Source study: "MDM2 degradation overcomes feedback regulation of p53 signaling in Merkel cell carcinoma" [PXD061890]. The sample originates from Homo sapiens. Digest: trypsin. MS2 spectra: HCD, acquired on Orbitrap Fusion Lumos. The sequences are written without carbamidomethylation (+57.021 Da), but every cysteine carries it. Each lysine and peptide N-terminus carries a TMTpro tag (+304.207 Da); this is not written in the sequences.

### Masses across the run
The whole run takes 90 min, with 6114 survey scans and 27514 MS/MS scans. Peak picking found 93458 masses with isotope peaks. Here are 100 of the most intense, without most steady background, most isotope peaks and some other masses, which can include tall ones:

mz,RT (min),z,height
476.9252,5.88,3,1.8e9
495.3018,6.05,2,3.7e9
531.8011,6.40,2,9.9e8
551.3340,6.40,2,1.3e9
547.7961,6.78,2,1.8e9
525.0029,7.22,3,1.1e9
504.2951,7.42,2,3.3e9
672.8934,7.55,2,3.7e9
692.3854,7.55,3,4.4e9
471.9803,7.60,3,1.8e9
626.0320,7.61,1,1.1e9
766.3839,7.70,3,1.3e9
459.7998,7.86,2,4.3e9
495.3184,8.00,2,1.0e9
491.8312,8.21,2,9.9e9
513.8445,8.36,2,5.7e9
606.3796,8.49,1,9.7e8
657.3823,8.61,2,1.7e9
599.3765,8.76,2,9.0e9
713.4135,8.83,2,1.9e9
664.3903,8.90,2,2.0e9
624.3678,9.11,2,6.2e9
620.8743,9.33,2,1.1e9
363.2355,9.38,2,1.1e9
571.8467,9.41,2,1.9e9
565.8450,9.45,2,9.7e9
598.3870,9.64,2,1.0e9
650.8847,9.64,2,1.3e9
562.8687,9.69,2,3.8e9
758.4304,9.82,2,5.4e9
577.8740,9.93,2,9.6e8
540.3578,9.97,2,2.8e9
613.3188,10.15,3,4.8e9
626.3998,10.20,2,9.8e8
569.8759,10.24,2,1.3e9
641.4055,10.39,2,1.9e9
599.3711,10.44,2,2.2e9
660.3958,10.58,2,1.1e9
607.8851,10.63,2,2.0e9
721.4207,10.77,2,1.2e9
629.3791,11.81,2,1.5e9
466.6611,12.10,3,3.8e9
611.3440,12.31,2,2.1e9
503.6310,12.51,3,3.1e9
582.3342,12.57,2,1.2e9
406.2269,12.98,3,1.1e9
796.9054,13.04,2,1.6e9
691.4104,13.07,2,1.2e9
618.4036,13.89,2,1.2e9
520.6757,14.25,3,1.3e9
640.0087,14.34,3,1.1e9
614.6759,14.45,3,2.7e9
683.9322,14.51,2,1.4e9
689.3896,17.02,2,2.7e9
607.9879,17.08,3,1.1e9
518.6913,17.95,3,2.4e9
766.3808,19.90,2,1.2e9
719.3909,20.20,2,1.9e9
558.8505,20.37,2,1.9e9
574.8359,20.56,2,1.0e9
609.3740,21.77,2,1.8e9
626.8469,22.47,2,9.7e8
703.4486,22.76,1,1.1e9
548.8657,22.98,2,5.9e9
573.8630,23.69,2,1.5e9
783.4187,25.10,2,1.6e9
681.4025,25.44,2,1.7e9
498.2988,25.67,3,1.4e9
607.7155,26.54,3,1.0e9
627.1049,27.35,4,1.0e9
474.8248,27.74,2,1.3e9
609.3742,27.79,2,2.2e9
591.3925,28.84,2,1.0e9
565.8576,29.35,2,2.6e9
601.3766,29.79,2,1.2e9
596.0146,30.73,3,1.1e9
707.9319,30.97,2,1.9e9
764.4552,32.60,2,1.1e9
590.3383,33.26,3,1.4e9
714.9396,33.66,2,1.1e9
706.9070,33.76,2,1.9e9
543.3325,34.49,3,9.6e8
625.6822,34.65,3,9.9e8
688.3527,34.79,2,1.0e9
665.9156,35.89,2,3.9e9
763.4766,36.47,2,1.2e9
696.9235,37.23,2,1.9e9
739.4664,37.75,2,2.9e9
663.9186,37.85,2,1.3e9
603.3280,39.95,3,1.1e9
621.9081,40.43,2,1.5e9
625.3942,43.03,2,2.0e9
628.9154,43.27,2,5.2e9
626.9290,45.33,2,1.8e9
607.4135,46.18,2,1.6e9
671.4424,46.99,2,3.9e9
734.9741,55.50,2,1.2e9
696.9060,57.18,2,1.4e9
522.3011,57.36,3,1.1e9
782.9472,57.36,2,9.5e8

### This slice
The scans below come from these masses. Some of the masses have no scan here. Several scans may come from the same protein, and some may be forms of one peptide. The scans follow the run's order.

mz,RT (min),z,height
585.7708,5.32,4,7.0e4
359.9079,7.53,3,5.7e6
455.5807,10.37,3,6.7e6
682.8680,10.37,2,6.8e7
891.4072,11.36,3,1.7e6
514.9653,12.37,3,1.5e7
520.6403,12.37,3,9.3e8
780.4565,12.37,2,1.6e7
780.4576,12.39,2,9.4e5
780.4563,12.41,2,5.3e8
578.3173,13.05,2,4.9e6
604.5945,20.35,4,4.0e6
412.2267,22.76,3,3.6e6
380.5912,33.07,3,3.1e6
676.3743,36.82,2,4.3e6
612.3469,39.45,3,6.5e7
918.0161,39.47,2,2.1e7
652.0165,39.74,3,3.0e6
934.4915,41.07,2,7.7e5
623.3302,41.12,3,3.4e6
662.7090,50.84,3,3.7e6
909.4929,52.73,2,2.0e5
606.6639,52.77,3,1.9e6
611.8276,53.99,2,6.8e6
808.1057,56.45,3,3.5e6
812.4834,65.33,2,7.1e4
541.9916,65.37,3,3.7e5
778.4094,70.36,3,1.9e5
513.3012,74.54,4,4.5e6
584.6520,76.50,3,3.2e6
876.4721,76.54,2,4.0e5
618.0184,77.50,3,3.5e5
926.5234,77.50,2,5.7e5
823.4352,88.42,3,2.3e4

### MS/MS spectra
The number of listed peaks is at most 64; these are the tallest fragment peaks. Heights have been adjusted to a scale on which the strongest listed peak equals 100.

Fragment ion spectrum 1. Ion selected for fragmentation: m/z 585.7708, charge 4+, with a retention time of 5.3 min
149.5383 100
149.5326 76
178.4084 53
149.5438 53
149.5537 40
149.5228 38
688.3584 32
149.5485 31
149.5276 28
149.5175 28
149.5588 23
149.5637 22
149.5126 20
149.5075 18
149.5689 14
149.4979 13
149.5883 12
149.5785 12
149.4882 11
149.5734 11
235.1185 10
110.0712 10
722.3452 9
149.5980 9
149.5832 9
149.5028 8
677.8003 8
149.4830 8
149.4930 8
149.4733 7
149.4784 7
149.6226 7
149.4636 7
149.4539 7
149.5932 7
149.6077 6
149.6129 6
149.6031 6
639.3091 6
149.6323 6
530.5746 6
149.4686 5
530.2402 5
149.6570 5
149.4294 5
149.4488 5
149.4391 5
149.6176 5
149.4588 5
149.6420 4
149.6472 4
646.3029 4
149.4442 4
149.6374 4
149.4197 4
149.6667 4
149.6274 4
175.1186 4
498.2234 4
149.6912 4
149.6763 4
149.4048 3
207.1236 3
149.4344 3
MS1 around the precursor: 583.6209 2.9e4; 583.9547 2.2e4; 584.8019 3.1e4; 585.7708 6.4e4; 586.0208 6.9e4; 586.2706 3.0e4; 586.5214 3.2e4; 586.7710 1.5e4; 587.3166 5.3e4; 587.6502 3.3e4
Peptide call: GPGGDPHHM[Oxidation]NPHM[Oxidation]TFSER
Assignment confidence: about even, 60%
Explained peaks:
149.5383 100 ?
149.5326 76 ?
178.4084 53 ?
149.5438 53 ?
149.5537 40 ?
149.5228 38 ?
688.3584 32 b5
149.5485 31 ?
149.5276 28 ?
149.5175 28 ?
149.5588 23 ?
149.5637 22 ?
149.5126 20 ?
149.5075 18 ?
149.5689 14 ?
149.4979 13 ?
149.5883 12 ?
149.5785 12 ?
149.4882 11 ?
149.5734 11 ?
235.1185 10 ?
110.0712 10 imm H
722.3452 9 y6-CH4SO
149.5980 9 ?
149.5832 9 ?
149.5028 8 ?
677.8003 8 ?
149.4830 8 ?
149.4930 8 ?
149.4733 7 ?
149.4784 7 ?
149.6226 7 ?
149.4636 7 ?
149.4539 7 ?
149.5932 7 ?
149.6077 6 ?
149.6129 6 ?
149.6031 6 ?
639.3091 6 y5
149.6323 6 ?
530.5746 6 ?
149.4686 5 ?
530.2402 5 ?
149.6570 5 ?
149.4294 5 ?
149.4488 5 ?
149.4391 5 ?
149.6176 5 ?
149.4588 5 ?
149.6420 4 ?
149.6472 4 ?
646.3029 4 ?
149.4442 4 ?
149.6374 4 ?
149.4197 4 ?
149.6667 4 ?
149.6274 4 ?
175.1186 4 y1
498.2234 4 ?
149.6912 4 ?
149.6763 4 ?
149.4048 3 ?
207.1236 3 ?
149.4344 3 ?

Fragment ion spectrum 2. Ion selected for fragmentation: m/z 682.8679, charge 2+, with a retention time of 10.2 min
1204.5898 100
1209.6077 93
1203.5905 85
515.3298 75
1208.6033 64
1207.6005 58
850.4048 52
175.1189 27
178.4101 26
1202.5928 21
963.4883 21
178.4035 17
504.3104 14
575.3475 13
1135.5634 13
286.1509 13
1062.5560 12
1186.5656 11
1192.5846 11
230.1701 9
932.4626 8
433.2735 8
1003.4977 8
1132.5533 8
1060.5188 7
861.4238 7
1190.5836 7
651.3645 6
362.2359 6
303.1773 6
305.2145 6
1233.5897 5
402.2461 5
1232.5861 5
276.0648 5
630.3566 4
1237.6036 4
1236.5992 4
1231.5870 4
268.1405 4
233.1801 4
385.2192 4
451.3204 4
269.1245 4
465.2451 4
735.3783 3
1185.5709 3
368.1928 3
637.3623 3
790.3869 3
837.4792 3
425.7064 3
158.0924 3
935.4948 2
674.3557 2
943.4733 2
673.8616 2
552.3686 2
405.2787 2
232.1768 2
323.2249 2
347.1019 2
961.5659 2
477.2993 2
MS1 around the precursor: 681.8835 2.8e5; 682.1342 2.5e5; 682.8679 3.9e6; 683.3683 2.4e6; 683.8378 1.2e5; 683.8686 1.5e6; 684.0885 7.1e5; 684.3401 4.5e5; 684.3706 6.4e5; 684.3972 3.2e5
Peptide call: GAAACDLVQR
Assignment confidence: almost certain, 99%
Explained peaks:
1204.5898 100 ?
1209.6077 93 ?
1203.5905 85 ?
515.3298 75 y4
1208.6033 64 ?
1207.6005 58 ?
850.4048 52 b6
175.1189 27 y1
178.4101 26 ?
1202.5928 21 ?
963.4883 21 b7
178.4035 17 ?
504.3104 14 b3
575.3475 13 b4
1135.5634 13 ?
286.1509 13 y2-NH3
1062.5560 12 b8
1186.5656 11 ?
1192.5846 11 ?
230.1701 9 ?
932.4626 8 y8
433.2735 8 b2
1003.4977 8 y9
1132.5533 8 ?
1060.5188 7 ?
861.4238 7 y7
1190.5836 7 ?
651.3645 6 ?
362.2359 6 b1
303.1773 6 y2
305.2145 6 intact tag
1233.5897 5 ?
402.2461 5 y3
1232.5861 5 ?
276.0648 5 ?
630.3566 4 y5
1237.6036 4 ?
1236.5992 4 ?
1231.5870 4 ?
268.1405 4 ?
233.1801 4 ?
385.2192 4 y3-NH3
451.3204 4 ?
269.1245 4 ?
465.2451 4 ?
735.3783 3 b5
1185.5709 3 ?
368.1928 3 ?
637.3623 3 ?
790.3869 3 y6
837.4792 3 ?
425.7064 3 ?
158.0924 3 y1-NH3
935.4948 2 a7
674.3557 2 precursor-NH3^2
943.4733 2 ?
673.8616 2 precursor-H2O^2
552.3686 2 ?
405.2787 2 a2
232.1768 2 ?
323.2249 2 ?
347.1019 2 internal ACD
961.5659 2 ?
477.2993 2 ?

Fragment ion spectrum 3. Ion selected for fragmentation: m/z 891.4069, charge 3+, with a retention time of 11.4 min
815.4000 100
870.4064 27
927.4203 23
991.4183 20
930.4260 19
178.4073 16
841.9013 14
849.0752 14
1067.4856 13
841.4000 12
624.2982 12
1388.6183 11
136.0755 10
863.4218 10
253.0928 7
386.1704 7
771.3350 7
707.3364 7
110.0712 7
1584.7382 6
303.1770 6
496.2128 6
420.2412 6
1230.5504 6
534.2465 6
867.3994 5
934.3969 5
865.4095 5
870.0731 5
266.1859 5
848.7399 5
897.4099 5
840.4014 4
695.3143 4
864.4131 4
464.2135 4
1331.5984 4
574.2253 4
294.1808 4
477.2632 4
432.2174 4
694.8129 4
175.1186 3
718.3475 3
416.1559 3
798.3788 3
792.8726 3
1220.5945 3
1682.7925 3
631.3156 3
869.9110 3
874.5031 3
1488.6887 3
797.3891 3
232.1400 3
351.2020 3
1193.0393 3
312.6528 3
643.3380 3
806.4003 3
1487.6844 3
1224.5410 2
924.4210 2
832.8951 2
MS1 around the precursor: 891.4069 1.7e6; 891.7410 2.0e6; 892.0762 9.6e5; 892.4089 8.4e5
Peptide call: DGM[Oxidation]M[Oxidation]YGPPVGTYHDPSAQEAGR
Assignment confidence: almost certain, 99%
Explained peaks:
815.4000 100 y8
870.4064 27 ?
927.4203 23 b6-CH4SO
991.4183 20 b6
930.4260 19 y9
178.4073 16 ?
841.9013 14 y16^2 M+1
849.0752 14 ?
1067.4856 13 y10
841.4000 12 y16^2
624.2982 12 b3
1388.6183 11 y13
136.0755 10 imm Y
863.4218 10 ?
253.0928 7 internal HD
386.1704 7 ?
771.3350 7 b4
707.3364 7 b4-CH4SO
110.0712 7 imm H
1584.7382 6 y15
303.1770 6 y3
496.2128 6 ?
420.2412 6 b1
1230.5504 6 y11
534.2465 6 y10^2
867.3994 5 ?
934.3969 5 b5
865.4095 5 ?
870.0731 5 precursor-CH4SO^3
266.1859 5 ?
848.7399 5 ?
897.4099 5 ?
840.4014 4 ?
695.3143 4 y13^2 M+1
864.4131 4 ?
464.2135 4 ?
1331.5984 4 y12
574.2253 4 ?
294.1808 4 internal PPV
477.2632 4 b2
432.2174 4 y4
694.8129 4 y13^2
175.1186 3 y1
718.3475 3 y7
416.1559 3 internal YHD
798.3788 3 y8-NH3
792.8726 3 y15^2
1220.5945 3 b9-CH4SO
1682.7925 3 ?
631.3156 3 y6
869.9110 3 y17^2
874.5031 3 ?
1488.6887 3 y14 M+1
797.3891 3 y8-H2O
232.1400 3 y2
351.2020 3 internal GPPV
1193.0393 3 ?
312.6528 3 ?
643.3380 3 ?
806.4003 3 ?
1487.6844 3 y14
1224.5410 2 ?
924.4210 2 ?
832.8951 2 ?

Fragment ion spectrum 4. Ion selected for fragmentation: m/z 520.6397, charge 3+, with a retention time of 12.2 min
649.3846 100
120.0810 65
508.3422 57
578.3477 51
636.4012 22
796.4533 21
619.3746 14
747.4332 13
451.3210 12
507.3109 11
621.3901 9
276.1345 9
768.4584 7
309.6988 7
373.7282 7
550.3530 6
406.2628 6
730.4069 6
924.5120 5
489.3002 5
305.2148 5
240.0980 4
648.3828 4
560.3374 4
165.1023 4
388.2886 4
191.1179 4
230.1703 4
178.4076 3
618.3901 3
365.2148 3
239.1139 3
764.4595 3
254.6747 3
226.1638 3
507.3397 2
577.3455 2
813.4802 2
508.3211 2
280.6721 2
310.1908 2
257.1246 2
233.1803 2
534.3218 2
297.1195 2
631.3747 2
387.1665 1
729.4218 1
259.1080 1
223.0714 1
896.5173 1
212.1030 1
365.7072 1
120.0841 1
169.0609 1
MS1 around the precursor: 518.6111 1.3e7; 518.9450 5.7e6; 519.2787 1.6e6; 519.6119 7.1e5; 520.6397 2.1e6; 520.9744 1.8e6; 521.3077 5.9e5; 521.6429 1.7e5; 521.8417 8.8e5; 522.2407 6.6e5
Peptide call: TTAAFQQGK
Assignment confidence: almost certain, 99%
Explained peaks:
649.3846 100 b4
120.0810 65 imm F
508.3422 57 y2
578.3477 51 b3
636.4012 22 y3
796.4533 21 b5
619.3746 14 y3-NH3
747.4332 13 y4-NH3
451.3210 12 y1
507.3109 11 b2
621.3901 9 a4
276.1345 9 internal FQ
768.4584 7 a5
309.6988 7 ?
373.7282 7 ?
550.3530 6 a3
406.2628 6 b1
730.4069 6 ?
924.5120 5 b6
489.3002 5 b2-H2O
305.2148 5 intact tag
240.0980 4 ?
648.3828 4 ?
560.3374 4 b3-H2O
165.1023 4 ?
388.2886 4 ?
191.1179 4 ?
230.1703 4 ?
178.4076 3 ?
618.3901 3 y3-H2O
365.2148 3 ?
239.1139 3 ?
764.4595 3 y4
254.6747 3 y2^2
226.1638 3 y1^2
507.3397 2 ?
577.3455 2 ?
813.4802 2 ?
508.3211 2 ?
280.6721 2 ?
310.1908 2 y3-NH3^2
257.1246 2 internal QQ
233.1803 2 ?
534.3218 2 ?
297.1195 2 ?
631.3747 2 b4-H2O
387.1665 1 ?
729.4218 1 ?
259.1080 1 ?
223.0714 1 ?
896.5173 1 a6
212.1030 1 ?
365.7072 1 ?
120.0841 1 ?
169.0609 1 ?

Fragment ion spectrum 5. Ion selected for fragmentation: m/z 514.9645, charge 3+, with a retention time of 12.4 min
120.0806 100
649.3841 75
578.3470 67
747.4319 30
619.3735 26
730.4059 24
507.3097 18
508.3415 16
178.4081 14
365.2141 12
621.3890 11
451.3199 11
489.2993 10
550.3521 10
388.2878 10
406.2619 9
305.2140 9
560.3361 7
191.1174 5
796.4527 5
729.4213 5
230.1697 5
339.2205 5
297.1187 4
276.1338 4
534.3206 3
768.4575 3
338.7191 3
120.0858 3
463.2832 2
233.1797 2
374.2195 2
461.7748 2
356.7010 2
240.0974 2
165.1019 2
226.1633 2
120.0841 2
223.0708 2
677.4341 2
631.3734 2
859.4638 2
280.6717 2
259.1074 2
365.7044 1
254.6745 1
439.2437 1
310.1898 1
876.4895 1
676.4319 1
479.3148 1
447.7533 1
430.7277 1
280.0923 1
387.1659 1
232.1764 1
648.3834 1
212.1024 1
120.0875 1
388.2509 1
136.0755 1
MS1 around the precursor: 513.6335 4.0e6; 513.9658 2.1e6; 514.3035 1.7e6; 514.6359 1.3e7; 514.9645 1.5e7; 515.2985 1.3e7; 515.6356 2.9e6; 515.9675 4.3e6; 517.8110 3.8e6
Relative to scan 4, the neutral mass is about 17.03 Da lighter. The peaks in common include scan 4's b2, b3, b4, b5, y1, y1^2, y2 and y2^2. Shifted by that mass: scan 4's y3 to 619.3735, y4 to 747.4319.
Peptide call: TTAAFQQ[Ammonia-loss]GK
Assignment confidence: about even, 60%
Alternative assignments: TTAAFQ[Ammonia-loss]QGK, less likely, 15%
Explained peaks for the leading candidate:
120.0806 100 imm F
649.3841 75 b4
578.3470 67 b3
747.4319 30 y4
619.3735 26 y3
730.4059 24 y4-NH3
507.3097 18 b2
508.3415 16 y2
178.4081 14 ?
365.2141 12 ?
621.3890 11 a4
451.3199 11 y1
489.2993 10 b2-H2O
550.3521 10 a3
388.2878 10 ?
406.2619 9 b1
305.2140 9 intact tag
560.3361 7 b3-H2O
191.1174 5 ?
796.4527 5 b5
729.4213 5 y4-H2O
230.1697 5 ?
339.2205 5 ?
297.1187 4 internal QQ[Ammonia-loss]G
276.1338 4 internal FQ
534.3206 3 ?
768.4575 3 a5
338.7191 3 ?
120.0858 3 ?
463.2832 2 ?
233.1797 2 ?
374.2195 2 y4^2
461.7748 2 ?
356.7010 2 ?
240.0974 2 internal QQ[Ammonia-loss]
165.1019 2 ?
226.1633 2 y1^2
120.0841 2 ?
223.0708 2 ?
677.4341 2 ?
631.3734 2 b4-H2O
859.4638 2 ?
280.6717 2 ?
259.1074 2 ?
365.7044 1 y4-NH3^2
254.6745 1 y2^2
439.2437 1 y5-NH3^2
310.1898 1 y3^2
876.4895 1 ?
676.4319 1 ?
479.3148 1 a2
447.7533 1 y5^2
430.7277 1 ?
280.0923 1 ?
387.1659 1 internal FQQ[Ammonia-loss]
232.1764 1 ?
648.3834 1 ?
212.1024 1 internal QQ[Ammonia-loss]-CO
120.0875 1 ?
388.2509 1 ?
136.0755 1 ?

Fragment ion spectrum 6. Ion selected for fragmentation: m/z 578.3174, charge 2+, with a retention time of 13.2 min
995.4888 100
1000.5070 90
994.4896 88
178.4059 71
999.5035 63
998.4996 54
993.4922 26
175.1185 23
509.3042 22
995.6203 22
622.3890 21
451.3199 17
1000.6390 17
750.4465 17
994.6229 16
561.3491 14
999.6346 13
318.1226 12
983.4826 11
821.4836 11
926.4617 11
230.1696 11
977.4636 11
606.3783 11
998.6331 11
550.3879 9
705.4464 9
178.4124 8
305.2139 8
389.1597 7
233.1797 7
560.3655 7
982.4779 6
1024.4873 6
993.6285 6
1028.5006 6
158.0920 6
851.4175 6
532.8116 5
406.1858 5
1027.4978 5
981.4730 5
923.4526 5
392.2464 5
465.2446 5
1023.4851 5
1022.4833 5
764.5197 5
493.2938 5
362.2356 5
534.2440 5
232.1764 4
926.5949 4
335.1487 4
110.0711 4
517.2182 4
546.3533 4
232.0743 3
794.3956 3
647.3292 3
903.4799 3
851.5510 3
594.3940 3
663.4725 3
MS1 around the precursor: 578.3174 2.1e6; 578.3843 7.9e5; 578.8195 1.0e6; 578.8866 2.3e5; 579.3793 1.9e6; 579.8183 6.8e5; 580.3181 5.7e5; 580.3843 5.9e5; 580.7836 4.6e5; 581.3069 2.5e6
Peptide call: GFIQACR
Assignment confidence: almost certain, 99%
Explained peaks:
995.4888 100 ?
1000.5070 90 ?
994.4896 88 ?
178.4059 71 ?
999.5035 63 ?
998.4996 54 ?
993.4922 26 ?
175.1185 23 y1
509.3042 22 b2
995.6203 22 ?
622.3890 21 b3
451.3199 17 ?
1000.6390 17 ?
750.4465 17 b4
994.6229 16 ?
561.3491 14 ?
999.6346 13 ?
318.1226 12 y2-NH3
983.4826 11 ?
821.4836 11 b5
926.4617 11 ?
230.1696 11 ?
977.4636 11 ?
606.3783 11 ?
998.6331 11 ?
550.3879 9 ?
705.4464 9 ?
178.4124 8 ?
305.2139 8 intact tag
389.1597 7 y3-NH3
233.1797 7 ?
560.3655 7 ?
982.4779 6 ?
1024.4873 6 ?
993.6285 6 ?
1028.5006 6 ?
158.0920 6 y1-NH3
851.4175 6 ?
532.8116 5 ?
406.1858 5 y3
1027.4978 5 ?
981.4730 5 ?
923.4526 5 ?
392.2464 5 ?
465.2446 5 ?
1023.4851 5 ?
1022.4833 5 ?
764.5197 5 ?
493.2938 5 ?
362.2356 5 b1
534.2440 5 y4
232.1764 4 ?
926.5949 4 ?
335.1487 4 y2
110.0711 4 ?
517.2182 4 y4-NH3
546.3533 4 ?
232.0743 3 ?
794.3956 3 y6
647.3292 3 y5
903.4799 3 ?
851.5510 3 ?
594.3940 3 a3
663.4725 3 ?

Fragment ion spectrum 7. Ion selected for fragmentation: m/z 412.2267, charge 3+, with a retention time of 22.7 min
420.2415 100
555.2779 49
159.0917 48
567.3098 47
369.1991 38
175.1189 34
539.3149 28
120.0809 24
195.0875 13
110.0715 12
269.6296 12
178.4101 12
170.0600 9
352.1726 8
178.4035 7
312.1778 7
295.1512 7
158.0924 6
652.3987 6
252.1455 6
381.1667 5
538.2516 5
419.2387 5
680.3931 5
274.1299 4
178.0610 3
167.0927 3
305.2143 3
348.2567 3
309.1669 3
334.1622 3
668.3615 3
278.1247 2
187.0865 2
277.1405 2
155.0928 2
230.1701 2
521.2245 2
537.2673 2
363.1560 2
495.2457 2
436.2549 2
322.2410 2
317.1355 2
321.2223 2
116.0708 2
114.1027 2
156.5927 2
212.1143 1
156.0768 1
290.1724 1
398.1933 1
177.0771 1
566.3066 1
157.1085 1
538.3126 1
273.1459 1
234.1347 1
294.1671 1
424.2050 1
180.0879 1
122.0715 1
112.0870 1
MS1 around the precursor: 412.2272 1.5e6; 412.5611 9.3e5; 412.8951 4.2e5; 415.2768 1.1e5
Peptide call: DFIWGHR
Assignment confidence: almost certain, 99%
Explained peaks:
420.2415 100 b1
555.2779 49 y4
159.0917 48 imm W
567.3098 47 b2
369.1991 38 y3
175.1189 34 y1
539.3149 28 a2
120.0809 24 imm F
195.0875 13 internal GH
110.0715 12 imm H
269.6296 12 y4-NH3^2
178.4101 12 ?
170.0600 9 ?
352.1726 8 y3-NH3
178.4035 7 ?
312.1778 7 y2
295.1512 7 y2-NH3
158.0924 6 y1-NH3
652.3987 6 a3
252.1455 6 ?
381.1667 5 internal WGH
538.2516 5 y4-NH3
419.2387 5 ?
680.3931 5 b3
274.1299 4 ?
178.0610 3 ?
167.0927 3 internal GH-CO
305.2143 3 intact tag
348.2567 3 ?
309.1669 3 ?
334.1622 3 ?
668.3615 3 y5
278.1247 2 ?
187.0865 2 ?
277.1405 2 ?
155.0928 2 ?
230.1701 2 ?
521.2245 2 ?
537.2673 2 y4-H2O
363.1560 2 ?
495.2457 2 ?
436.2549 2 ?
322.2410 2 ?
317.1355 2 ?
321.2223 2 ?
116.0708 2 ?
114.1027 2 ?
156.5927 2 y2^2
212.1143 1 ?
156.0768 1 ?
290.1724 1 ?
398.1933 1 ?
177.0771 1 ?
566.3066 1 ?
157.1085 1 y1-H2O
538.3126 1 ?
273.1459 1 ?
234.1347 1 ?
294.1671 1 y2-H2O
424.2050 1 ?
180.0879 1 ?
122.0715 1 ?
112.0870 1 imm R-NH3

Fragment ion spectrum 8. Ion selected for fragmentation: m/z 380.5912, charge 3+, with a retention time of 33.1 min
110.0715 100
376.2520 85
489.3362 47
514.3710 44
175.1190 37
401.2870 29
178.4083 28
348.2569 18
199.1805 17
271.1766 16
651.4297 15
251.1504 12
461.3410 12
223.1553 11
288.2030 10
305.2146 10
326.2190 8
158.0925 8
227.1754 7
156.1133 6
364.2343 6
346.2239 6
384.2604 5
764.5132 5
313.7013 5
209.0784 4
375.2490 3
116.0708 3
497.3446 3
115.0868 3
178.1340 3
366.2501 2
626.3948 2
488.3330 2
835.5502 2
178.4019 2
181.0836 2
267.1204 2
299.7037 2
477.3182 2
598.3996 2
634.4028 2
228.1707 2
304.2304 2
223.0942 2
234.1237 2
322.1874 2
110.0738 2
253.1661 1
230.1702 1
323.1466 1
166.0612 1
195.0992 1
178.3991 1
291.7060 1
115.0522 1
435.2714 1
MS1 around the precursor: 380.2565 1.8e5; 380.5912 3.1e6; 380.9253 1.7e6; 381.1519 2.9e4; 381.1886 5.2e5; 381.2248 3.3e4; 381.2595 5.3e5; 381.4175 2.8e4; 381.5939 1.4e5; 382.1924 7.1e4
Peptide call: AIHLLLR
Assignment confidence: almost certain, 99%
Explained peaks:
110.0715 100 imm H
376.2520 85 b1
489.3362 47 b2
514.3710 44 y4
175.1190 37 y1
401.2870 29 y3
178.4083 28 ?
348.2569 18 a1
199.1805 17 internal LL-CO
271.1766 16 y2-NH3
651.4297 15 y5
251.1504 12 internal IH
461.3410 12 a2
223.1553 11 internal IH-CO
288.2030 10 y2
305.2146 10 intact tag
326.2190 8 y5^2
158.0925 8 y1-NH3
227.1754 7 internal LL
156.1133 6 ?
364.2343 6 internal IHL
346.2239 6 ?
384.2604 5 y3-NH3
764.5132 5 y6
313.7013 5 b3^2
209.0784 4 ?
375.2490 3 ?
116.0708 3 ?
497.3446 3 y4-NH3
115.0868 3 ?
178.1340 3 ?
366.2501 2 ?
626.3948 2 b3
488.3330 2 ?
835.5502 2 ?
178.4019 2 ?
181.0836 2 ?
267.1204 2 ?
299.7037 2 ?
477.3182 2 internal IHLL
598.3996 2 a3
634.4028 2 y5-NH3
228.1707 2 ?
304.2304 2 ?
223.0942 2 ?
234.1237 2 ?
322.1874 2 ?
110.0738 2 ?
253.1661 1 ?
230.1702 1 ?
323.1466 1 ?
166.0612 1 ?
195.0992 1 ?
178.3991 1 ?
291.7060 1 ?
115.0522 1 ?
435.2714 1 ?

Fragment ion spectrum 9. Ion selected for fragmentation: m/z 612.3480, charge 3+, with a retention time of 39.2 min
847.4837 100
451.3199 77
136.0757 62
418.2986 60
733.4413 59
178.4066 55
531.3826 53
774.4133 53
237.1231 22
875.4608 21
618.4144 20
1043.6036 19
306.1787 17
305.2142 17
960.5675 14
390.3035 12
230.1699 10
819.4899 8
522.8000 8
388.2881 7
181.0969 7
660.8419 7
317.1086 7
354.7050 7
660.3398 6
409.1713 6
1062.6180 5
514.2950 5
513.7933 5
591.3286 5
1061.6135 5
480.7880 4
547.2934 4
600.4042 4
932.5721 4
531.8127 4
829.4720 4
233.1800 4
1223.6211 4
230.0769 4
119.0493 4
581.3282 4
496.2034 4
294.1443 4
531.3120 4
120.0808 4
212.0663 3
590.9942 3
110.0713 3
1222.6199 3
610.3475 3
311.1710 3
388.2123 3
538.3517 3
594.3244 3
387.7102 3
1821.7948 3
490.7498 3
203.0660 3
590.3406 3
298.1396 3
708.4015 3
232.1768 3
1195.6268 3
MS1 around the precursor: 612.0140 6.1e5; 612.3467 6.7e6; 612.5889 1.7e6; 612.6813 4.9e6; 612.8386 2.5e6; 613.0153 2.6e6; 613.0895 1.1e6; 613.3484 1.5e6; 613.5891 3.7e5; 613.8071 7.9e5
Peptide call: IISDNLTYCK
Assignment confidence: almost certain, 99%
Explained peaks:
847.4837 100 b5
451.3199 77 y1
136.0757 62 imm Y
418.2986 60 b1
733.4413 59 b4
178.4066 55 ?
531.3826 53 b2
774.4133 53 y3
237.1231 22 ?
875.4608 21 y4
618.4144 20 b3
1043.6036 19 b7-H2O
306.1787 17 y2^2
305.2142 17 intact tag
960.5675 14 b6
390.3035 12 a1
230.1699 10 ?
819.4899 8 a5
522.8000 8 ?
388.2881 7 ?
181.0969 7 ?
660.8419 7 ?
317.1086 7 internal SDN
354.7050 7 ?
660.3398 6 ?
409.1713 6 ?
1062.6180 5 b7 M+1
514.2950 5 ?
513.7933 5 ?
591.3286 5 ?
1061.6135 5 b7
480.7880 4 ?
547.2934 4 ?
600.4042 4 b3-H2O
932.5721 4 a6
531.8127 4 ?
829.4720 4 b5-H2O
233.1800 4 ?
1223.6211 4 ?
230.0769 4 internal DN
119.0493 4 ?
581.3282 4 ?
496.2034 4 ?
294.1443 4 ?
531.3120 4 ?
120.0808 4 ?
212.0663 3 ?
590.9942 3 ?
110.0713 3 ?
1222.6199 3 ?
610.3475 3 ?
311.1710 3 ?
388.2123 3 ?
538.3517 3 ?
594.3244 3 y2-NH3
387.7102 3 y3^2
1821.7948 3 ?
490.7498 3 ?
203.0660 3 internal SD
590.3406 3 ?
298.1396 3 ?
708.4015 3 ?
232.1768 3 ?
1195.6268 3 ?

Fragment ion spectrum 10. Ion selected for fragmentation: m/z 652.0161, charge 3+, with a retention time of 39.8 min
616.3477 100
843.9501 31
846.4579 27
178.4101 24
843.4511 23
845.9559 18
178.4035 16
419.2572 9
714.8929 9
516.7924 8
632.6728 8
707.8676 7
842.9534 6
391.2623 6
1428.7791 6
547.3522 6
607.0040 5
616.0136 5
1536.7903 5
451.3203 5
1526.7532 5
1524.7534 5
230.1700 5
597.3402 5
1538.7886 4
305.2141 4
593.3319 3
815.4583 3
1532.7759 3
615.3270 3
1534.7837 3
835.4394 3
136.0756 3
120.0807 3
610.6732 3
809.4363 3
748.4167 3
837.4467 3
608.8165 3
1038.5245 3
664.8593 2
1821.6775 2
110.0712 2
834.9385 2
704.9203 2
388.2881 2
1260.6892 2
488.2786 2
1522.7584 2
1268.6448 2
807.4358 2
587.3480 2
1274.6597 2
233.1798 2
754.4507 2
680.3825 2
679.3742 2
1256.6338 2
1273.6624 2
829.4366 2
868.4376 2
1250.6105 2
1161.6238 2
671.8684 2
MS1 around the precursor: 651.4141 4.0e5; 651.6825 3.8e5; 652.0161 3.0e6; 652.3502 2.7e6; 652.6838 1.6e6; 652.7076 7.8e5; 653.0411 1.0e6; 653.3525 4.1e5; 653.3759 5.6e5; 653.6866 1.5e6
Peptide call: unknown

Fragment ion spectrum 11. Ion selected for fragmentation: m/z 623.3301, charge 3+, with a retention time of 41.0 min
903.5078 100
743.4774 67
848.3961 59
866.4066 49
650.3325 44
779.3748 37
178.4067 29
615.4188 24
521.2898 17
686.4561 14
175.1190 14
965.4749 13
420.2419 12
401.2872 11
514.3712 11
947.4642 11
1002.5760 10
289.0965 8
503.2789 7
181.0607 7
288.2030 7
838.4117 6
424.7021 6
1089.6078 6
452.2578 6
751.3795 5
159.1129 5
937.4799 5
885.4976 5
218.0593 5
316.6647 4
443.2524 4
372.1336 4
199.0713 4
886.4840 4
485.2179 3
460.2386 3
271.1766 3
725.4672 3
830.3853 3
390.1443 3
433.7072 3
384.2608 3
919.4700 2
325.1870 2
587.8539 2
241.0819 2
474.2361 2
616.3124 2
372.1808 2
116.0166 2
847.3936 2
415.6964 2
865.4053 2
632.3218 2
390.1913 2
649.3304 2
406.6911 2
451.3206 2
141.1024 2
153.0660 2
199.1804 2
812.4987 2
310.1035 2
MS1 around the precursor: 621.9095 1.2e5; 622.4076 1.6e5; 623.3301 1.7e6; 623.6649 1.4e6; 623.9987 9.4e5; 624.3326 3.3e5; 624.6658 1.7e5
Peptide call: DTEESVCGATLLLR
Assignment confidence: almost certain, 99%
Explained peaks:
903.5078 100 y8
743.4774 67 y7
848.3961 59 b5-H2O
866.4066 49 b5
650.3325 44 b3
779.3748 37 b4
178.4067 29 ?
615.4188 24 y5
521.2898 17 b2
686.4561 14 y6
175.1190 14 y1
965.4749 13 b6
420.2419 12 b1
401.2872 11 y3
514.3712 11 y4
947.4642 11 b6-H2O
1002.5760 10 y9
289.0965 8 internal CGA
503.2789 7 b2-H2O
181.0607 7 ?
288.2030 7 y2
838.4117 6 a5
424.7021 6 ?
1089.6078 6 y10
452.2578 6 y8^2
751.3795 5 a4
159.1129 5 ?
937.4799 5 a6
885.4976 5 y8-H2O
218.0593 5 internal CG
316.6647 4 ?
443.2524 4 y8-H2O^2
372.1336 4 ?
199.0713 4 ?
886.4840 4 y8-NH3
485.2179 3 ?
460.2386 3 ?
271.1766 3 y2-NH3
725.4672 3 y7-H2O
830.3853 3 ?
390.1443 3 internal CGAT
433.7072 3 ?
384.2608 3 y3-NH3
919.4700 2 ?
325.1870 2 ?
587.8539 2 ?
241.0819 2 ?
474.2361 2 ?
616.3124 2 ?
372.1808 2 ?
116.0166 2 ?
847.3936 2 ?
415.6964 2 ?
865.4053 2 ?
632.3218 2 b3-H2O
390.1913 2 ?
649.3304 2 ?
406.6911 2 ?
451.3206 2 ?
141.1024 2 ?
153.0660 2 ?
199.1804 2 ?
812.4987 2 ?
310.1035 2 ?

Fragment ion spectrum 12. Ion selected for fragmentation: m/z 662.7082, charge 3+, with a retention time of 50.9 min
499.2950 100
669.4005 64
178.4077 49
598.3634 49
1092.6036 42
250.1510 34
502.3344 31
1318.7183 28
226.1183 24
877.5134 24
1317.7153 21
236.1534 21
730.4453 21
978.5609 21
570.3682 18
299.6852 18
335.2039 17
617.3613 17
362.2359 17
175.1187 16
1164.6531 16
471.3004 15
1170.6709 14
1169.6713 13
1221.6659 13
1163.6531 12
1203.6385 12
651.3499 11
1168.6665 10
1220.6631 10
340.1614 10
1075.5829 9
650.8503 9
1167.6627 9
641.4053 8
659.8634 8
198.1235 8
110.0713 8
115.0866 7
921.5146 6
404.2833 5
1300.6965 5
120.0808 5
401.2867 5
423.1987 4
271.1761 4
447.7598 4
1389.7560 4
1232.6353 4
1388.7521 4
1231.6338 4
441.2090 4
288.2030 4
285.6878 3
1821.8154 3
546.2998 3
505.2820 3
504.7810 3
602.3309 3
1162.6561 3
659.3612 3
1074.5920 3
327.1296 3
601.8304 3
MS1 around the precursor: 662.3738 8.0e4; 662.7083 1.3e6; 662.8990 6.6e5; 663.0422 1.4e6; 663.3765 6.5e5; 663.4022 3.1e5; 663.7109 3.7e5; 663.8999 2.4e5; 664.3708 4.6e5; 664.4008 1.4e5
Peptide call: GHVAPQNTFLDTIIR
Assignment confidence: almost certain, 99%
Explained peaks:
499.2950 100 b2
669.4005 64 b4
178.4077 49 ?
598.3634 49 b3
1092.6036 42 y9
250.1510 34 b2^2
502.3344 31 y4
1318.7183 28 y11 M+1
226.1183 24 internal PQ
877.5134 24 y7
1317.7153 21 y11
236.1534 21 ?
730.4453 21 y6
978.5609 21 y8
570.3682 18 a3
299.6852 18 b3^2
335.2039 17 b4^2
617.3613 17 y5
362.2359 17 b1
175.1187 16 y1
1164.6531 16 ?
471.3004 15 a2
1170.6709 14 ?
1169.6713 13 ?
1221.6659 13 y10 M+1
1163.6531 12 ?
1203.6385 12 y10-NH3
651.3499 11 y11-NH3^2 M+1
1168.6665 10 ?
1220.6631 10 y10
340.1614 10 internal PQN
1075.5829 9 y9-NH3
650.8503 9 y11-NH3^2
1167.6627 9 ?
641.4053 8 a4
659.8634 8 ?
198.1235 8 internal PQ-CO
110.0713 8 imm H
115.0866 7 ?
921.5146 6 ?
404.2833 5 ?
1300.6965 5 y11-NH3
120.0808 5 imm F
401.2867 5 y3
423.1987 4 ?
271.1761 4 y2-NH3
447.7598 4 b6^2
1389.7560 4 y12 M+1
1232.6353 4 ?
1388.7521 4 y12
1231.6338 4 ?
441.2090 4 internal PQNT
288.2030 4 y2
285.6878 3 ?
1821.8154 3 ?
546.2998 3 b8-H2O^2
505.2820 3 b7^2 M+1
504.7810 3 b7^2
602.3309 3 y10-H2O^2 M+1
1162.6561 3 ?
659.3612 3 y11^2
1074.5920 3 y9-H2O
327.1296 3 ?
601.8304 3 y10-H2O^2

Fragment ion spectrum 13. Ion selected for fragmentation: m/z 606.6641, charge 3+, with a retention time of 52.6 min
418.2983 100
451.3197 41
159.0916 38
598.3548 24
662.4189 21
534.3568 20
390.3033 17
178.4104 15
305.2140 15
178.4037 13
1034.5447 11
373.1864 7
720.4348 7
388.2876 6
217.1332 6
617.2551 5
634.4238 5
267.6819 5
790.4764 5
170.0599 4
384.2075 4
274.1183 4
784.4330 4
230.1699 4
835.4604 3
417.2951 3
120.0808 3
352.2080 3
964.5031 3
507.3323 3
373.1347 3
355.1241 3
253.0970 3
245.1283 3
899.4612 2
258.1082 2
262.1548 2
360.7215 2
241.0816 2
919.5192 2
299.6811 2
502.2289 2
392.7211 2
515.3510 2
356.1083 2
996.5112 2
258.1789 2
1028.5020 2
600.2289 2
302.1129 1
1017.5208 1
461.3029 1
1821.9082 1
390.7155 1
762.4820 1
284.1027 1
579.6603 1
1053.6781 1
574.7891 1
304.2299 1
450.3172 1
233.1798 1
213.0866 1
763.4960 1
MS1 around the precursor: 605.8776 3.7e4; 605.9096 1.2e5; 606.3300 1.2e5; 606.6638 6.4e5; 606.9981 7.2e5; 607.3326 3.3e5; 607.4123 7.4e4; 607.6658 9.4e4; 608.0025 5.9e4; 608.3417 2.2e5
Peptide call: IPFQEDWM[Oxidation]K
Assignment confidence: almost certain, 99%
Explained peaks:
418.2983 100 b1
451.3197 41 y1
159.0916 38 imm W
598.3548 24 y2
662.4189 21 b3
534.3568 20 y2-CH4SO
390.3033 17 a1
178.4104 15 ?
305.2140 15 intact tag
178.4037 13 ?
1034.5447 11 b6
373.1864 7 internal PFQ
720.4348 7 y3-CH4SO
388.2876 6 ?
217.1332 6 internal PF-CO
617.2551 5 internal PFQED
634.4238 5 a3
267.6819 5 y2-CH4SO^2
790.4764 5 b4
170.0599 4 ?
384.2075 4 y3-NH3^2
274.1183 4 internal DW-CO
784.4330 4 y3
230.1699 4 ?
835.4604 3 y4-CH4SO
417.2951 3 ?
120.0808 3 imm F
352.2080 3 ?
964.5031 3 y5-CH4SO
507.3323 3 ?
373.1347 3 internal QED
355.1241 3 internal QED-H2O
253.0970 3 ?
245.1283 3 internal PF
899.4612 2 y4
258.1082 2 internal QE
262.1548 2 ?
360.7215 2 y3-CH4SO^2
241.0816 2 ?
919.5192 2 b5
299.6811 2 y2^2
502.2289 2 internal PFQE
392.7211 2 y3^2
515.3510 2 b2
356.1083 2 ?
996.5112 2 ?
258.1789 2 ?
1028.5020 2 y5
600.2289 2 ?
302.1129 1 internal DW
1017.5208 1 b6-NH3
461.3029 1 ?
1821.9082 1 ?
390.7155 1 ?
762.4820 1 a4
284.1027 1 ?
579.6603 1 ?
1053.6781 1 ?
574.7891 1 ?
304.2299 1 ?
450.3172 1 ?
233.1798 1 ?
213.0866 1 ?
763.4960 1 ?

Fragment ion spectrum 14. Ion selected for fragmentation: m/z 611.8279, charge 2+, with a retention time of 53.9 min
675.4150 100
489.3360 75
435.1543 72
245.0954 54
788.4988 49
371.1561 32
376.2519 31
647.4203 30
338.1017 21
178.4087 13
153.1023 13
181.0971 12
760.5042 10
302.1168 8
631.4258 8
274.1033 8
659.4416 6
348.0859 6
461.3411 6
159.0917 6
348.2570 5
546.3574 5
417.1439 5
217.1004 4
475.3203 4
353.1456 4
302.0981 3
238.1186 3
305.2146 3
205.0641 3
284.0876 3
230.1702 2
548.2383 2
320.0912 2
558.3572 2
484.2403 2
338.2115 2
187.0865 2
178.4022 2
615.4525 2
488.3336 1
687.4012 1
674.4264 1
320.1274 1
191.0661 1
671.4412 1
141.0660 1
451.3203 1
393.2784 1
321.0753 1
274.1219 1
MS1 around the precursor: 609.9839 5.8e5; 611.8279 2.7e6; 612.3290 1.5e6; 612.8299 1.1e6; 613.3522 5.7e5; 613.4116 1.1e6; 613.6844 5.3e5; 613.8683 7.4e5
Peptide call: ALWLPM[Oxidation]GD
Assignment confidence: almost certain, 99%
Explained peaks:
675.4150 100 b3
489.3360 75 b2
435.1543 72 y4
245.0954 54 internal PM[Oxidation]
788.4988 49 b4
371.1561 32 y4-CH4SO
376.2519 31 b1
647.4203 30 a3
338.1017 21 y3
178.4087 13 ?
153.1023 13 ?
181.0971 12 ?
760.5042 10 a4
302.1168 8 internal PM[Oxidation]G
631.4258 8 ?
274.1033 8 y3-CH4SO
659.4416 6 ?
348.0859 6 ?
461.3411 6 a2
159.0917 6 imm W
348.2570 5 a1
546.3574 5 ?
417.1439 5 y4-H2O
217.1004 4 internal PM[Oxidation]-CO
475.3203 4 ?
353.1456 4 ?
302.0981 3 ?
238.1186 3 ?
305.2146 3 intact tag
205.0641 3 internal M[Oxidation]G
284.0876 3 ?
230.1702 2 ?
548.2383 2 y5
320.0912 2 y3-H2O
558.3572 2 ?
484.2403 2 y5-CH4SO
338.2115 2 ?
187.0865 2 ?
178.4022 2 ?
615.4525 2 ?
488.3336 1 ?
687.4012 1 ?
674.4264 1 ?
320.1274 1 ?
191.0661 1 y2
671.4412 1 ?
141.0660 1 ?
451.3203 1 ?
393.2784 1 ?
321.0753 1 ?
274.1219 1 ?

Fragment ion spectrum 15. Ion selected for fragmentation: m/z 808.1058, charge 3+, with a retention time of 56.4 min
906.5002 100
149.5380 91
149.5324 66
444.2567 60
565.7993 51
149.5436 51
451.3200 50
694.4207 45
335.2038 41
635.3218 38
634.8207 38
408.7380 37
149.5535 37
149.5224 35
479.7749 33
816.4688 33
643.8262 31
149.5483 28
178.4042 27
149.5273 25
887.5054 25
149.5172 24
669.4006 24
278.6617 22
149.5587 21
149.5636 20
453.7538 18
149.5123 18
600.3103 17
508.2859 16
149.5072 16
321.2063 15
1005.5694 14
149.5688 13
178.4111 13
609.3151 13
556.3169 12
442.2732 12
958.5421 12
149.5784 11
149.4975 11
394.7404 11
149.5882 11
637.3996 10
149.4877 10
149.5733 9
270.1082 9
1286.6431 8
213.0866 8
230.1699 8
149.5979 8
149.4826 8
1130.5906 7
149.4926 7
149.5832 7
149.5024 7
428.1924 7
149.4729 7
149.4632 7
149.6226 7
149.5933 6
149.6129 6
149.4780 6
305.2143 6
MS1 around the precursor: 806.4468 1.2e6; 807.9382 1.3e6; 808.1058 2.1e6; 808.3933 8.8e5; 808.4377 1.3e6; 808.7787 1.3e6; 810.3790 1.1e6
Peptide call: HNLFAAGDSSIVPDGWK
Assignment confidence: almost certain, 99%
Explained peaks:
906.5002 100 y5
149.5380 91 ?
149.5324 66 ?
444.2567 60 b5^2
565.7993 51 b8^2
149.5436 51 ?
451.3200 50 y1
694.4207 45 y3
335.2038 41 b3^2
635.3218 38 ?
634.8207 38 ?
408.7380 37 b4^2
149.5535 37 ?
149.5224 35 ?
479.7749 33 b6^2
816.4688 33 b4
643.8262 31 b10-H2O^2
149.5483 28 ?
178.4042 27 ?
149.5273 25 ?
887.5054 25 b5
149.5172 24 ?
669.4006 24 b3
278.6617 22 b2^2
149.5587 21 ?
149.5636 20 ?
453.7538 18 y5^2
149.5123 18 ?
600.3103 17 b9-H2O^2
508.2859 16 b7^2
149.5072 16 ?
321.2063 15 ?
1005.5694 14 y6
149.5688 13 ?
178.4111 13 ?
609.3151 13 b9^2
556.3169 12 b2
442.2732 12 b1
958.5421 12 b6
149.5784 11 ?
149.4975 11 ?
394.7404 11 ?
149.5882 11 ?
637.3996 10 y2
149.4877 10 ?
149.5733 9 ?
270.1082 9 internal PDG
1286.6431 8 b10-H2O
213.0866 8 internal PD
230.1699 8 ?
149.5979 8 ?
149.4826 8 ?
1130.5906 7 b8
149.4926 7 ?
149.5832 7 ?
149.5024 7 ?
428.1924 7 ?
149.4729 7 ?
149.4632 7 ?
149.6226 7 ?
149.5933 6 ?
149.6129 6 ?
149.4780 6 ?
305.2143 6 intact tag

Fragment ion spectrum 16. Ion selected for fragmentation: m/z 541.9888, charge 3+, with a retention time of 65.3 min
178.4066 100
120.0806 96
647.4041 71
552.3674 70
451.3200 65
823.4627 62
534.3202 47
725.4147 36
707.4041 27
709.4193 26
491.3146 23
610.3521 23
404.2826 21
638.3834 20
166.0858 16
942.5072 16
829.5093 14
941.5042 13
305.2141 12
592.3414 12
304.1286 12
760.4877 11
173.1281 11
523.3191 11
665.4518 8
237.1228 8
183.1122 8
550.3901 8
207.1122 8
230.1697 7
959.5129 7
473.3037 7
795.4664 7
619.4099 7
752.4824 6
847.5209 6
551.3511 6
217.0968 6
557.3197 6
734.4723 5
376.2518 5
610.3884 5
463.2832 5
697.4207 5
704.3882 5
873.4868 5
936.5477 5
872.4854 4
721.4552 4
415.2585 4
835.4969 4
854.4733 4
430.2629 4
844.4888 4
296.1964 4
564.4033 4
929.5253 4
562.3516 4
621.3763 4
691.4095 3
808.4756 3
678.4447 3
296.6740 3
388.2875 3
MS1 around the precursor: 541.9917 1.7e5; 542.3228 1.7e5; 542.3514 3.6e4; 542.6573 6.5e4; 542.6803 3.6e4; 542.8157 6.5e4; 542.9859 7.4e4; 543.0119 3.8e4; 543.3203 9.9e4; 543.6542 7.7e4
Peptide call: VSFSFSLTK
Assignment confidence: highly likely, 90%
Explained peaks:
178.4066 100 ?
120.0806 96 imm F
647.4041 71 ?
552.3674 70 y2
451.3200 65 y1
823.4627 62 ?
534.3202 47 ?
725.4147 36 b4
707.4041 27 b4-H2O
709.4193 26 ?
491.3146 23 b2
610.3521 23 ?
404.2826 21 b1
638.3834 20 b3
166.0858 16 ?
942.5072 16 ?
829.5093 14 ?
941.5042 13 b6-H2O
305.2141 12 intact tag
592.3414 12 ?
304.1286 12 ?
760.4877 11 ?
173.1281 11 ?
523.3191 11 ?
665.4518 8 y3
237.1228 8 ?
183.1122 8 ?
550.3901 8 ?
207.1122 8 ?
230.1697 7 ?
959.5129 7 b6
473.3037 7 b2-H2O
795.4664 7 ?
619.4099 7 ?
752.4824 6 y4
847.5209 6 ?
551.3511 6 ?
217.0968 6 ?
557.3197 6 ?
734.4723 5 y4-H2O
376.2518 5 ?
610.3884 5 a3
463.2832 5 ?
697.4207 5 a4
704.3882 5 ?
873.4868 5 b5 M+1
936.5477 5 ?
872.4854 4 b5
721.4552 4 ?
415.2585 4 ?
835.4969 4 ?
854.4733 4 b5-H2O
430.2629 4 ?
844.4888 4 a5
296.1964 4 ?
564.4033 4 ?
929.5253 4 ?
562.3516 4 ?
621.3763 4 ?
691.4095 3 ?
808.4756 3 ?
678.4447 3 ?
296.6740 3 ?
388.2875 3 ?

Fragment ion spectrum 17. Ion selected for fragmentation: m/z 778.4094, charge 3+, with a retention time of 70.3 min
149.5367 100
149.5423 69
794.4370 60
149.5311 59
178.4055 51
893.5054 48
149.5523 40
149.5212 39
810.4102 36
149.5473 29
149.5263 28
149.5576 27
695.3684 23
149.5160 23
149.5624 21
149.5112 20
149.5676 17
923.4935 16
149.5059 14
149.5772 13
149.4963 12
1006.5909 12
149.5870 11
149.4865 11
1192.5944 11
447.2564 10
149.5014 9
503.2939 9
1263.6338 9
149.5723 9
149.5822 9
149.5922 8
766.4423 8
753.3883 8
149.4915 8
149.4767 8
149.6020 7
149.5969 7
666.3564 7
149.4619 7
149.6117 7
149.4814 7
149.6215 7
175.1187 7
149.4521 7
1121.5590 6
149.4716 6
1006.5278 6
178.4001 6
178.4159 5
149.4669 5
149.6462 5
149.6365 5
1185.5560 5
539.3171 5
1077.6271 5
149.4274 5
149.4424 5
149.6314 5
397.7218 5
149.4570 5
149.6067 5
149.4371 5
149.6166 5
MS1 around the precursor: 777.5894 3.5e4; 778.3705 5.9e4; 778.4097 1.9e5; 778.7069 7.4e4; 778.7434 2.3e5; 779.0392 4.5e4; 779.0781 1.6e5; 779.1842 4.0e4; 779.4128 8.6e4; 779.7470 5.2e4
Peptide call: FEGGVVIAADM[Oxidation]LGSYGSLAR
Assignment confidence: almost certain, 99%
Explained peaks:
149.5367 100 ?
149.5423 69 ?
794.4370 60 b5
149.5311 59 ?
178.4055 51 ?
893.5054 48 b6
149.5523 40 ?
149.5212 39 ?
810.4102 36 y8
149.5473 29 ?
149.5263 28 ?
149.5576 27 ?
695.3684 23 b4
149.5160 23 ?
149.5624 21 ?
149.5112 20 ?
149.5676 17 ?
923.4935 16 y9
149.5059 14 ?
149.5772 13 ?
149.4963 12 ?
1006.5909 12 b7
149.5870 11 ?
149.4865 11 ?
1192.5944 11 y12-CH4SO
447.2564 10 ?
149.5014 9 ?
503.2939 9 y5
1263.6338 9 y13-CH4SO
149.5723 9 ?
149.5822 9 ?
149.5922 8 ?
766.4423 8 a5
753.3883 8 y7
149.4915 8 ?
149.4767 8 ?
149.6020 7 ?
149.5969 7 ?
666.3564 7 y6
149.4619 7 ?
149.6117 7 ?
149.4814 7 ?
149.6215 7 ?
175.1187 7 y1
149.4521 7 ?
1121.5590 6 y11-CH4SO
149.4716 6 ?
1006.5278 6 y10-CH4SO
178.4001 6 ?
178.4159 5 ?
149.4669 5 ?
149.6462 5 ?
149.6365 5 ?
1185.5560 5 y11
539.3171 5 ?
1077.6271 5 b8
149.4274 5 ?
149.4424 5 ?
149.6314 5 ?
397.7218 5 ?
149.4570 5 ?
149.6067 5 ?
149.4371 5 ?
149.6166 5 ?

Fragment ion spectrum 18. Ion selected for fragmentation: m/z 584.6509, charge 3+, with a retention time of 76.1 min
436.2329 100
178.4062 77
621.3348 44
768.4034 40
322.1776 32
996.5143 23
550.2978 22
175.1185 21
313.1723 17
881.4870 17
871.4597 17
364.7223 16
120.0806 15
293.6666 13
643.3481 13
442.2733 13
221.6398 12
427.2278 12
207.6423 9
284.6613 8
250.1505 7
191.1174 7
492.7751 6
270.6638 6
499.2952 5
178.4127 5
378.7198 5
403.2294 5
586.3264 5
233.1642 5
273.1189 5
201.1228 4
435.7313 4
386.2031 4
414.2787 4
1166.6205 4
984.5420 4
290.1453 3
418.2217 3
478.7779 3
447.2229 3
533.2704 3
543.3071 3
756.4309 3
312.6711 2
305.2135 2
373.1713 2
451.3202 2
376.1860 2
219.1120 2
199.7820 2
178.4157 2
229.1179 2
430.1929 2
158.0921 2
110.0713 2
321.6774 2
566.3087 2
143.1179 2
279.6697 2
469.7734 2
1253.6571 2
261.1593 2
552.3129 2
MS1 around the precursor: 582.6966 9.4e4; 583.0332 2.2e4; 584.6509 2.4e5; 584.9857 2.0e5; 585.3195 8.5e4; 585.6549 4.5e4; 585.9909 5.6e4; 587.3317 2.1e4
Peptide call: HGSGLDLFAFIDR
Assignment confidence: almost certain, 99%
Explained peaks:
436.2329 100 b6^2
178.4062 77 ?
621.3348 44 y5
768.4034 40 y6
322.1776 32 b4^2
996.5143 23 y8
550.2978 22 y4
175.1185 21 y1
313.1723 17 b4-H2O^2
881.4870 17 y7
871.4597 17 b6
364.7223 16 ?
120.0806 15 imm F
293.6666 13 b3^2
643.3481 13 b4
442.2733 13 b1
221.6398 12 b1^2
427.2278 12 b6-H2O^2
207.6423 9 ?
284.6613 8 b3-H2O^2
250.1505 7 b2^2
191.1174 7 internal FA-CO
492.7751 6 b7^2
270.6638 6 ?
499.2952 5 b2
178.4127 5 ?
378.7198 5 b5^2
403.2294 5 y3
586.3264 5 b3
233.1642 5 internal LF-CO
273.1189 5 y2-NH3
201.1228 4 internal LD-CO
435.7313 4 ?
386.2031 4 y3-NH3
414.2787 4 a1
1166.6205 4 y10
984.5420 4 b7
290.1453 3 y2
418.2217 3 ?
478.7779 3 ?
447.2229 3 internal DLFA
533.2704 3 y4-NH3
543.3071 3 ?
756.4309 3 b5
312.6711 2 ?
305.2135 2 intact tag
373.1713 2 internal SGLD
451.3202 2 ?
376.1860 2 internal DLF
219.1120 2 internal FA
199.7820 2 ?
178.4157 2 ?
229.1179 2 internal LD
430.1929 2 ?
158.0921 2 y1-NH3
110.0713 2 imm H
321.6774 2 ?
566.3087 2 b8^2
143.1179 2 ?
279.6697 2 ?
469.7734 2 ?
1253.6571 2 y11
261.1593 2 internal LF
552.3129 2 ?

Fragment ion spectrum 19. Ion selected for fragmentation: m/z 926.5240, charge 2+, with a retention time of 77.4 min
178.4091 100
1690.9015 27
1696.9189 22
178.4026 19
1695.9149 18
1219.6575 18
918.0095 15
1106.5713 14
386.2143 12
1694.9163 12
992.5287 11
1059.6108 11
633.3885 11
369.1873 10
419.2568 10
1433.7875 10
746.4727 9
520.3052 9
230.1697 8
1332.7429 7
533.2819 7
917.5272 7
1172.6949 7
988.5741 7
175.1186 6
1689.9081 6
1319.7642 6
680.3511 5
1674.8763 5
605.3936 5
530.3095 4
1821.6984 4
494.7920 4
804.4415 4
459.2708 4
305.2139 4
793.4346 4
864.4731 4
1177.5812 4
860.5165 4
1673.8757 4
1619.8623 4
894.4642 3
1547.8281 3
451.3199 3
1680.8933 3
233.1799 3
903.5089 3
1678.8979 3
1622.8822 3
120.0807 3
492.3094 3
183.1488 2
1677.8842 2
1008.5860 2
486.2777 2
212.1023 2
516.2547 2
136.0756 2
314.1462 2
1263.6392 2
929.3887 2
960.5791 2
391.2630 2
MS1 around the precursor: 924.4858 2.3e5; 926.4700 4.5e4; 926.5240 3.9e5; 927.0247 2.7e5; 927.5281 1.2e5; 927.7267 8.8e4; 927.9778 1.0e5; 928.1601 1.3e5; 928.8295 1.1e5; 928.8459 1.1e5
Peptide call: NTLLNGAAIFFPNR
Assignment confidence: almost certain, 99%
Explained peaks:
178.4091 100 ?
1690.9015 27 ?
1696.9189 22 ?
178.4026 19 ?
1695.9149 18 ?
1219.6575 18 y11
918.0095 15 precursor-NH3^2
1106.5713 14 y10
386.2143 12 y3
1694.9163 12 ?
992.5287 11 y9
1059.6108 11 b8
633.3885 11 b3
369.1873 10 y3-NH3
419.2568 10 b1
1433.7875 10 y13
746.4727 9 b4
520.3052 9 b2
230.1697 8 ?
1332.7429 7 y12
533.2819 7 y4
917.5272 7 ?
1172.6949 7 b9
988.5741 7 b7
175.1186 6 y1
1689.9081 6 ?
1319.7642 6 b10
680.3511 5 y5
1674.8763 5 ?
605.3936 5 a3
530.3095 4 ?
1821.6984 4 ?
494.7920 4 ?
804.4415 4 ?
459.2708 4 ?
305.2139 4 intact tag
793.4346 4 y6
864.4731 4 y7
1177.5812 4 ?
860.5165 4 b5
1673.8757 4 ?
1619.8623 4 ?
894.4642 3 ?
1547.8281 3 ?
451.3199 3 ?
1680.8933 3 ?
233.1799 3 ?
903.5089 3 ?
1678.8979 3 ?
1622.8822 3 ?
120.0807 3 imm F
492.3094 3 a2
183.1488 2 ?
1677.8842 2 ?
1008.5860 2 ?
486.2777 2 ?
212.1023 2 internal PN
516.2547 2 y4-NH3
136.0756 2 ?
314.1462 2 internal NGAA
1263.6392 2 ?
929.3887 2 ?
960.5791 2 a7
391.2630 2 a1

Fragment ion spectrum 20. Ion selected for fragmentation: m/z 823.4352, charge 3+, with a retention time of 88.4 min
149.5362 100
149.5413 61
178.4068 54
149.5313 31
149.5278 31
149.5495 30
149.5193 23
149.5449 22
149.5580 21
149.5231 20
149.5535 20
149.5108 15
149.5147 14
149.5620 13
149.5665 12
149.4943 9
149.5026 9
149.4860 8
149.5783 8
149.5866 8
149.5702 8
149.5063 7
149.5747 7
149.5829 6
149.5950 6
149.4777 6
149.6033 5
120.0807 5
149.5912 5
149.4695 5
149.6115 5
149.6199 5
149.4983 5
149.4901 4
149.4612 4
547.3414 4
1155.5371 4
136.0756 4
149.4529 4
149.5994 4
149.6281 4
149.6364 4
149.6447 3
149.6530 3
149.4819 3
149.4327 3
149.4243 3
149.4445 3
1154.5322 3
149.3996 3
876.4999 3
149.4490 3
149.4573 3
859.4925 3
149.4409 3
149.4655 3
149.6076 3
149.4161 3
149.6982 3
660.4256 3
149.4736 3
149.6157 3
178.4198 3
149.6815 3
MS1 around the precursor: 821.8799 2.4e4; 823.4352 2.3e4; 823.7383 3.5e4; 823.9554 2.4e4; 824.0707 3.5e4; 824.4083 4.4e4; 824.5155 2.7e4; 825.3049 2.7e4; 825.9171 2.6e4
Peptide call: none found

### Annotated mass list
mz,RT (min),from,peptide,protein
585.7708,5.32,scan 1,GPGGDPHHM[Oxidation]NPHM[Oxidation]TFSER (uncertain),"TCF20, if the peptide is right"
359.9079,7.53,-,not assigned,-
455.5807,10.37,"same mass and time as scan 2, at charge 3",GAAACDLVQR,ALDH16A1
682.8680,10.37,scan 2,GAAACDLVQR,ALDH16A1
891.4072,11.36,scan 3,DGM[Oxidation]M[Oxidation]YGPPVGTYHDPSAQEAGR,TCF20
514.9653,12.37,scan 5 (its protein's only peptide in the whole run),TTAAFQQ[Ammonia-loss]GK (uncertain),"SNRPC, if the peptide is right (rests on one peptide)"
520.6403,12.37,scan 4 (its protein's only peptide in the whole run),TTAAFQQGK,SNRPC (rests on one peptide)
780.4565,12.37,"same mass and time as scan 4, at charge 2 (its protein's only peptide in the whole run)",TTAAFQQGK,SNRPC (rests on one peptide)
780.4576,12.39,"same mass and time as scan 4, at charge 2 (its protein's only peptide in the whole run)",TTAAFQQGK,SNRPC (rests on one peptide)
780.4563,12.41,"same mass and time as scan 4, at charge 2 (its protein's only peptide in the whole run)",TTAAFQQGK,SNRPC (rests on one peptide)
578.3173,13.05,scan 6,GFIQACR,ZZEF1
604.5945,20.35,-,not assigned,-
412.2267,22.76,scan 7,DFIWGHR,POFUT2
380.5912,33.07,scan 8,AIHLLLR,ZZEF1
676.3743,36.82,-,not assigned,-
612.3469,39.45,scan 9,IISDNLTYCK,NOP58
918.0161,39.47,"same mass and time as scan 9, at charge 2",IISDNLTYCK,NOP58
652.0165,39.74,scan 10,not assigned,-
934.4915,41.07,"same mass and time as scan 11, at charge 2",DTEESVCGATLLLR,ZZEF1
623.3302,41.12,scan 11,DTEESVCGATLLLR,ZZEF1
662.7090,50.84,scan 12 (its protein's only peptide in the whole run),GHVAPQNTFLDTIIR,KCNH2 (rests on one peptide)
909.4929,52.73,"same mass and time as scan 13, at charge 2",IPFQEDWM[Oxidation]K,POFUT2
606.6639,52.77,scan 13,IPFQEDWM[Oxidation]K,POFUT2
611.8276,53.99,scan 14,ALWLPM[Oxidation]GD,ALDH16A1
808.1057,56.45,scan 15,HNLFAAGDSSIVPDGWK,ZZEF1
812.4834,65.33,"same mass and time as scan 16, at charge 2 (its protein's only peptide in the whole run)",VSFSFSLTK,SETD2 (rests on one peptide)
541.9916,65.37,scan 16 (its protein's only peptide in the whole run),VSFSFSLTK,SETD2 (rests on one peptide)
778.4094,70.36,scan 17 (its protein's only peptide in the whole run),FEGGVVIAADM[Oxidation]LGSYGSLAR,PSMB4 (rests on one peptide)
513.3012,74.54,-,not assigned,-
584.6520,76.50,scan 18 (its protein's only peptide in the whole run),HGSGLDLFAFIDR,PASK (rests on one peptide)
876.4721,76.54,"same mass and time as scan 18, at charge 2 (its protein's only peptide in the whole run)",HGSGLDLFAFIDR,PASK (rests on one peptide)
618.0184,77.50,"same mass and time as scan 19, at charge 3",NTLLNGAAIFFPNR,ZZEF1
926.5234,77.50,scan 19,NTLLNGAAIFFPNR,ZZEF1
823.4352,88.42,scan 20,not assigned,-

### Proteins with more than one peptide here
- Scans 2 and 14: 2 peptides of Aldehyde dehydrogenase family 16 member A1 (ALDH16A1, Q8IZ83). These scans cover residues 346-355 and 795-802 of its 802 residues.
- Scans 6, 8, 11, 15 and 19: 5 peptides of Zinc finger ZZ-type and EF-hand domain-containing protein 1 (ZZEF1, O43149). These scans cover residues 722-735, 858-871, 1313-1319, 2164-2180 and 2846-2852 of its 2961 residues.
- Scans 7 and 13: 2 peptides of GDP-fucose protein O-fucosyltransferase 2 (POFUT2, Q9Y2G5). These scans cover residues 267-275 and 297-303 of its 429 residues.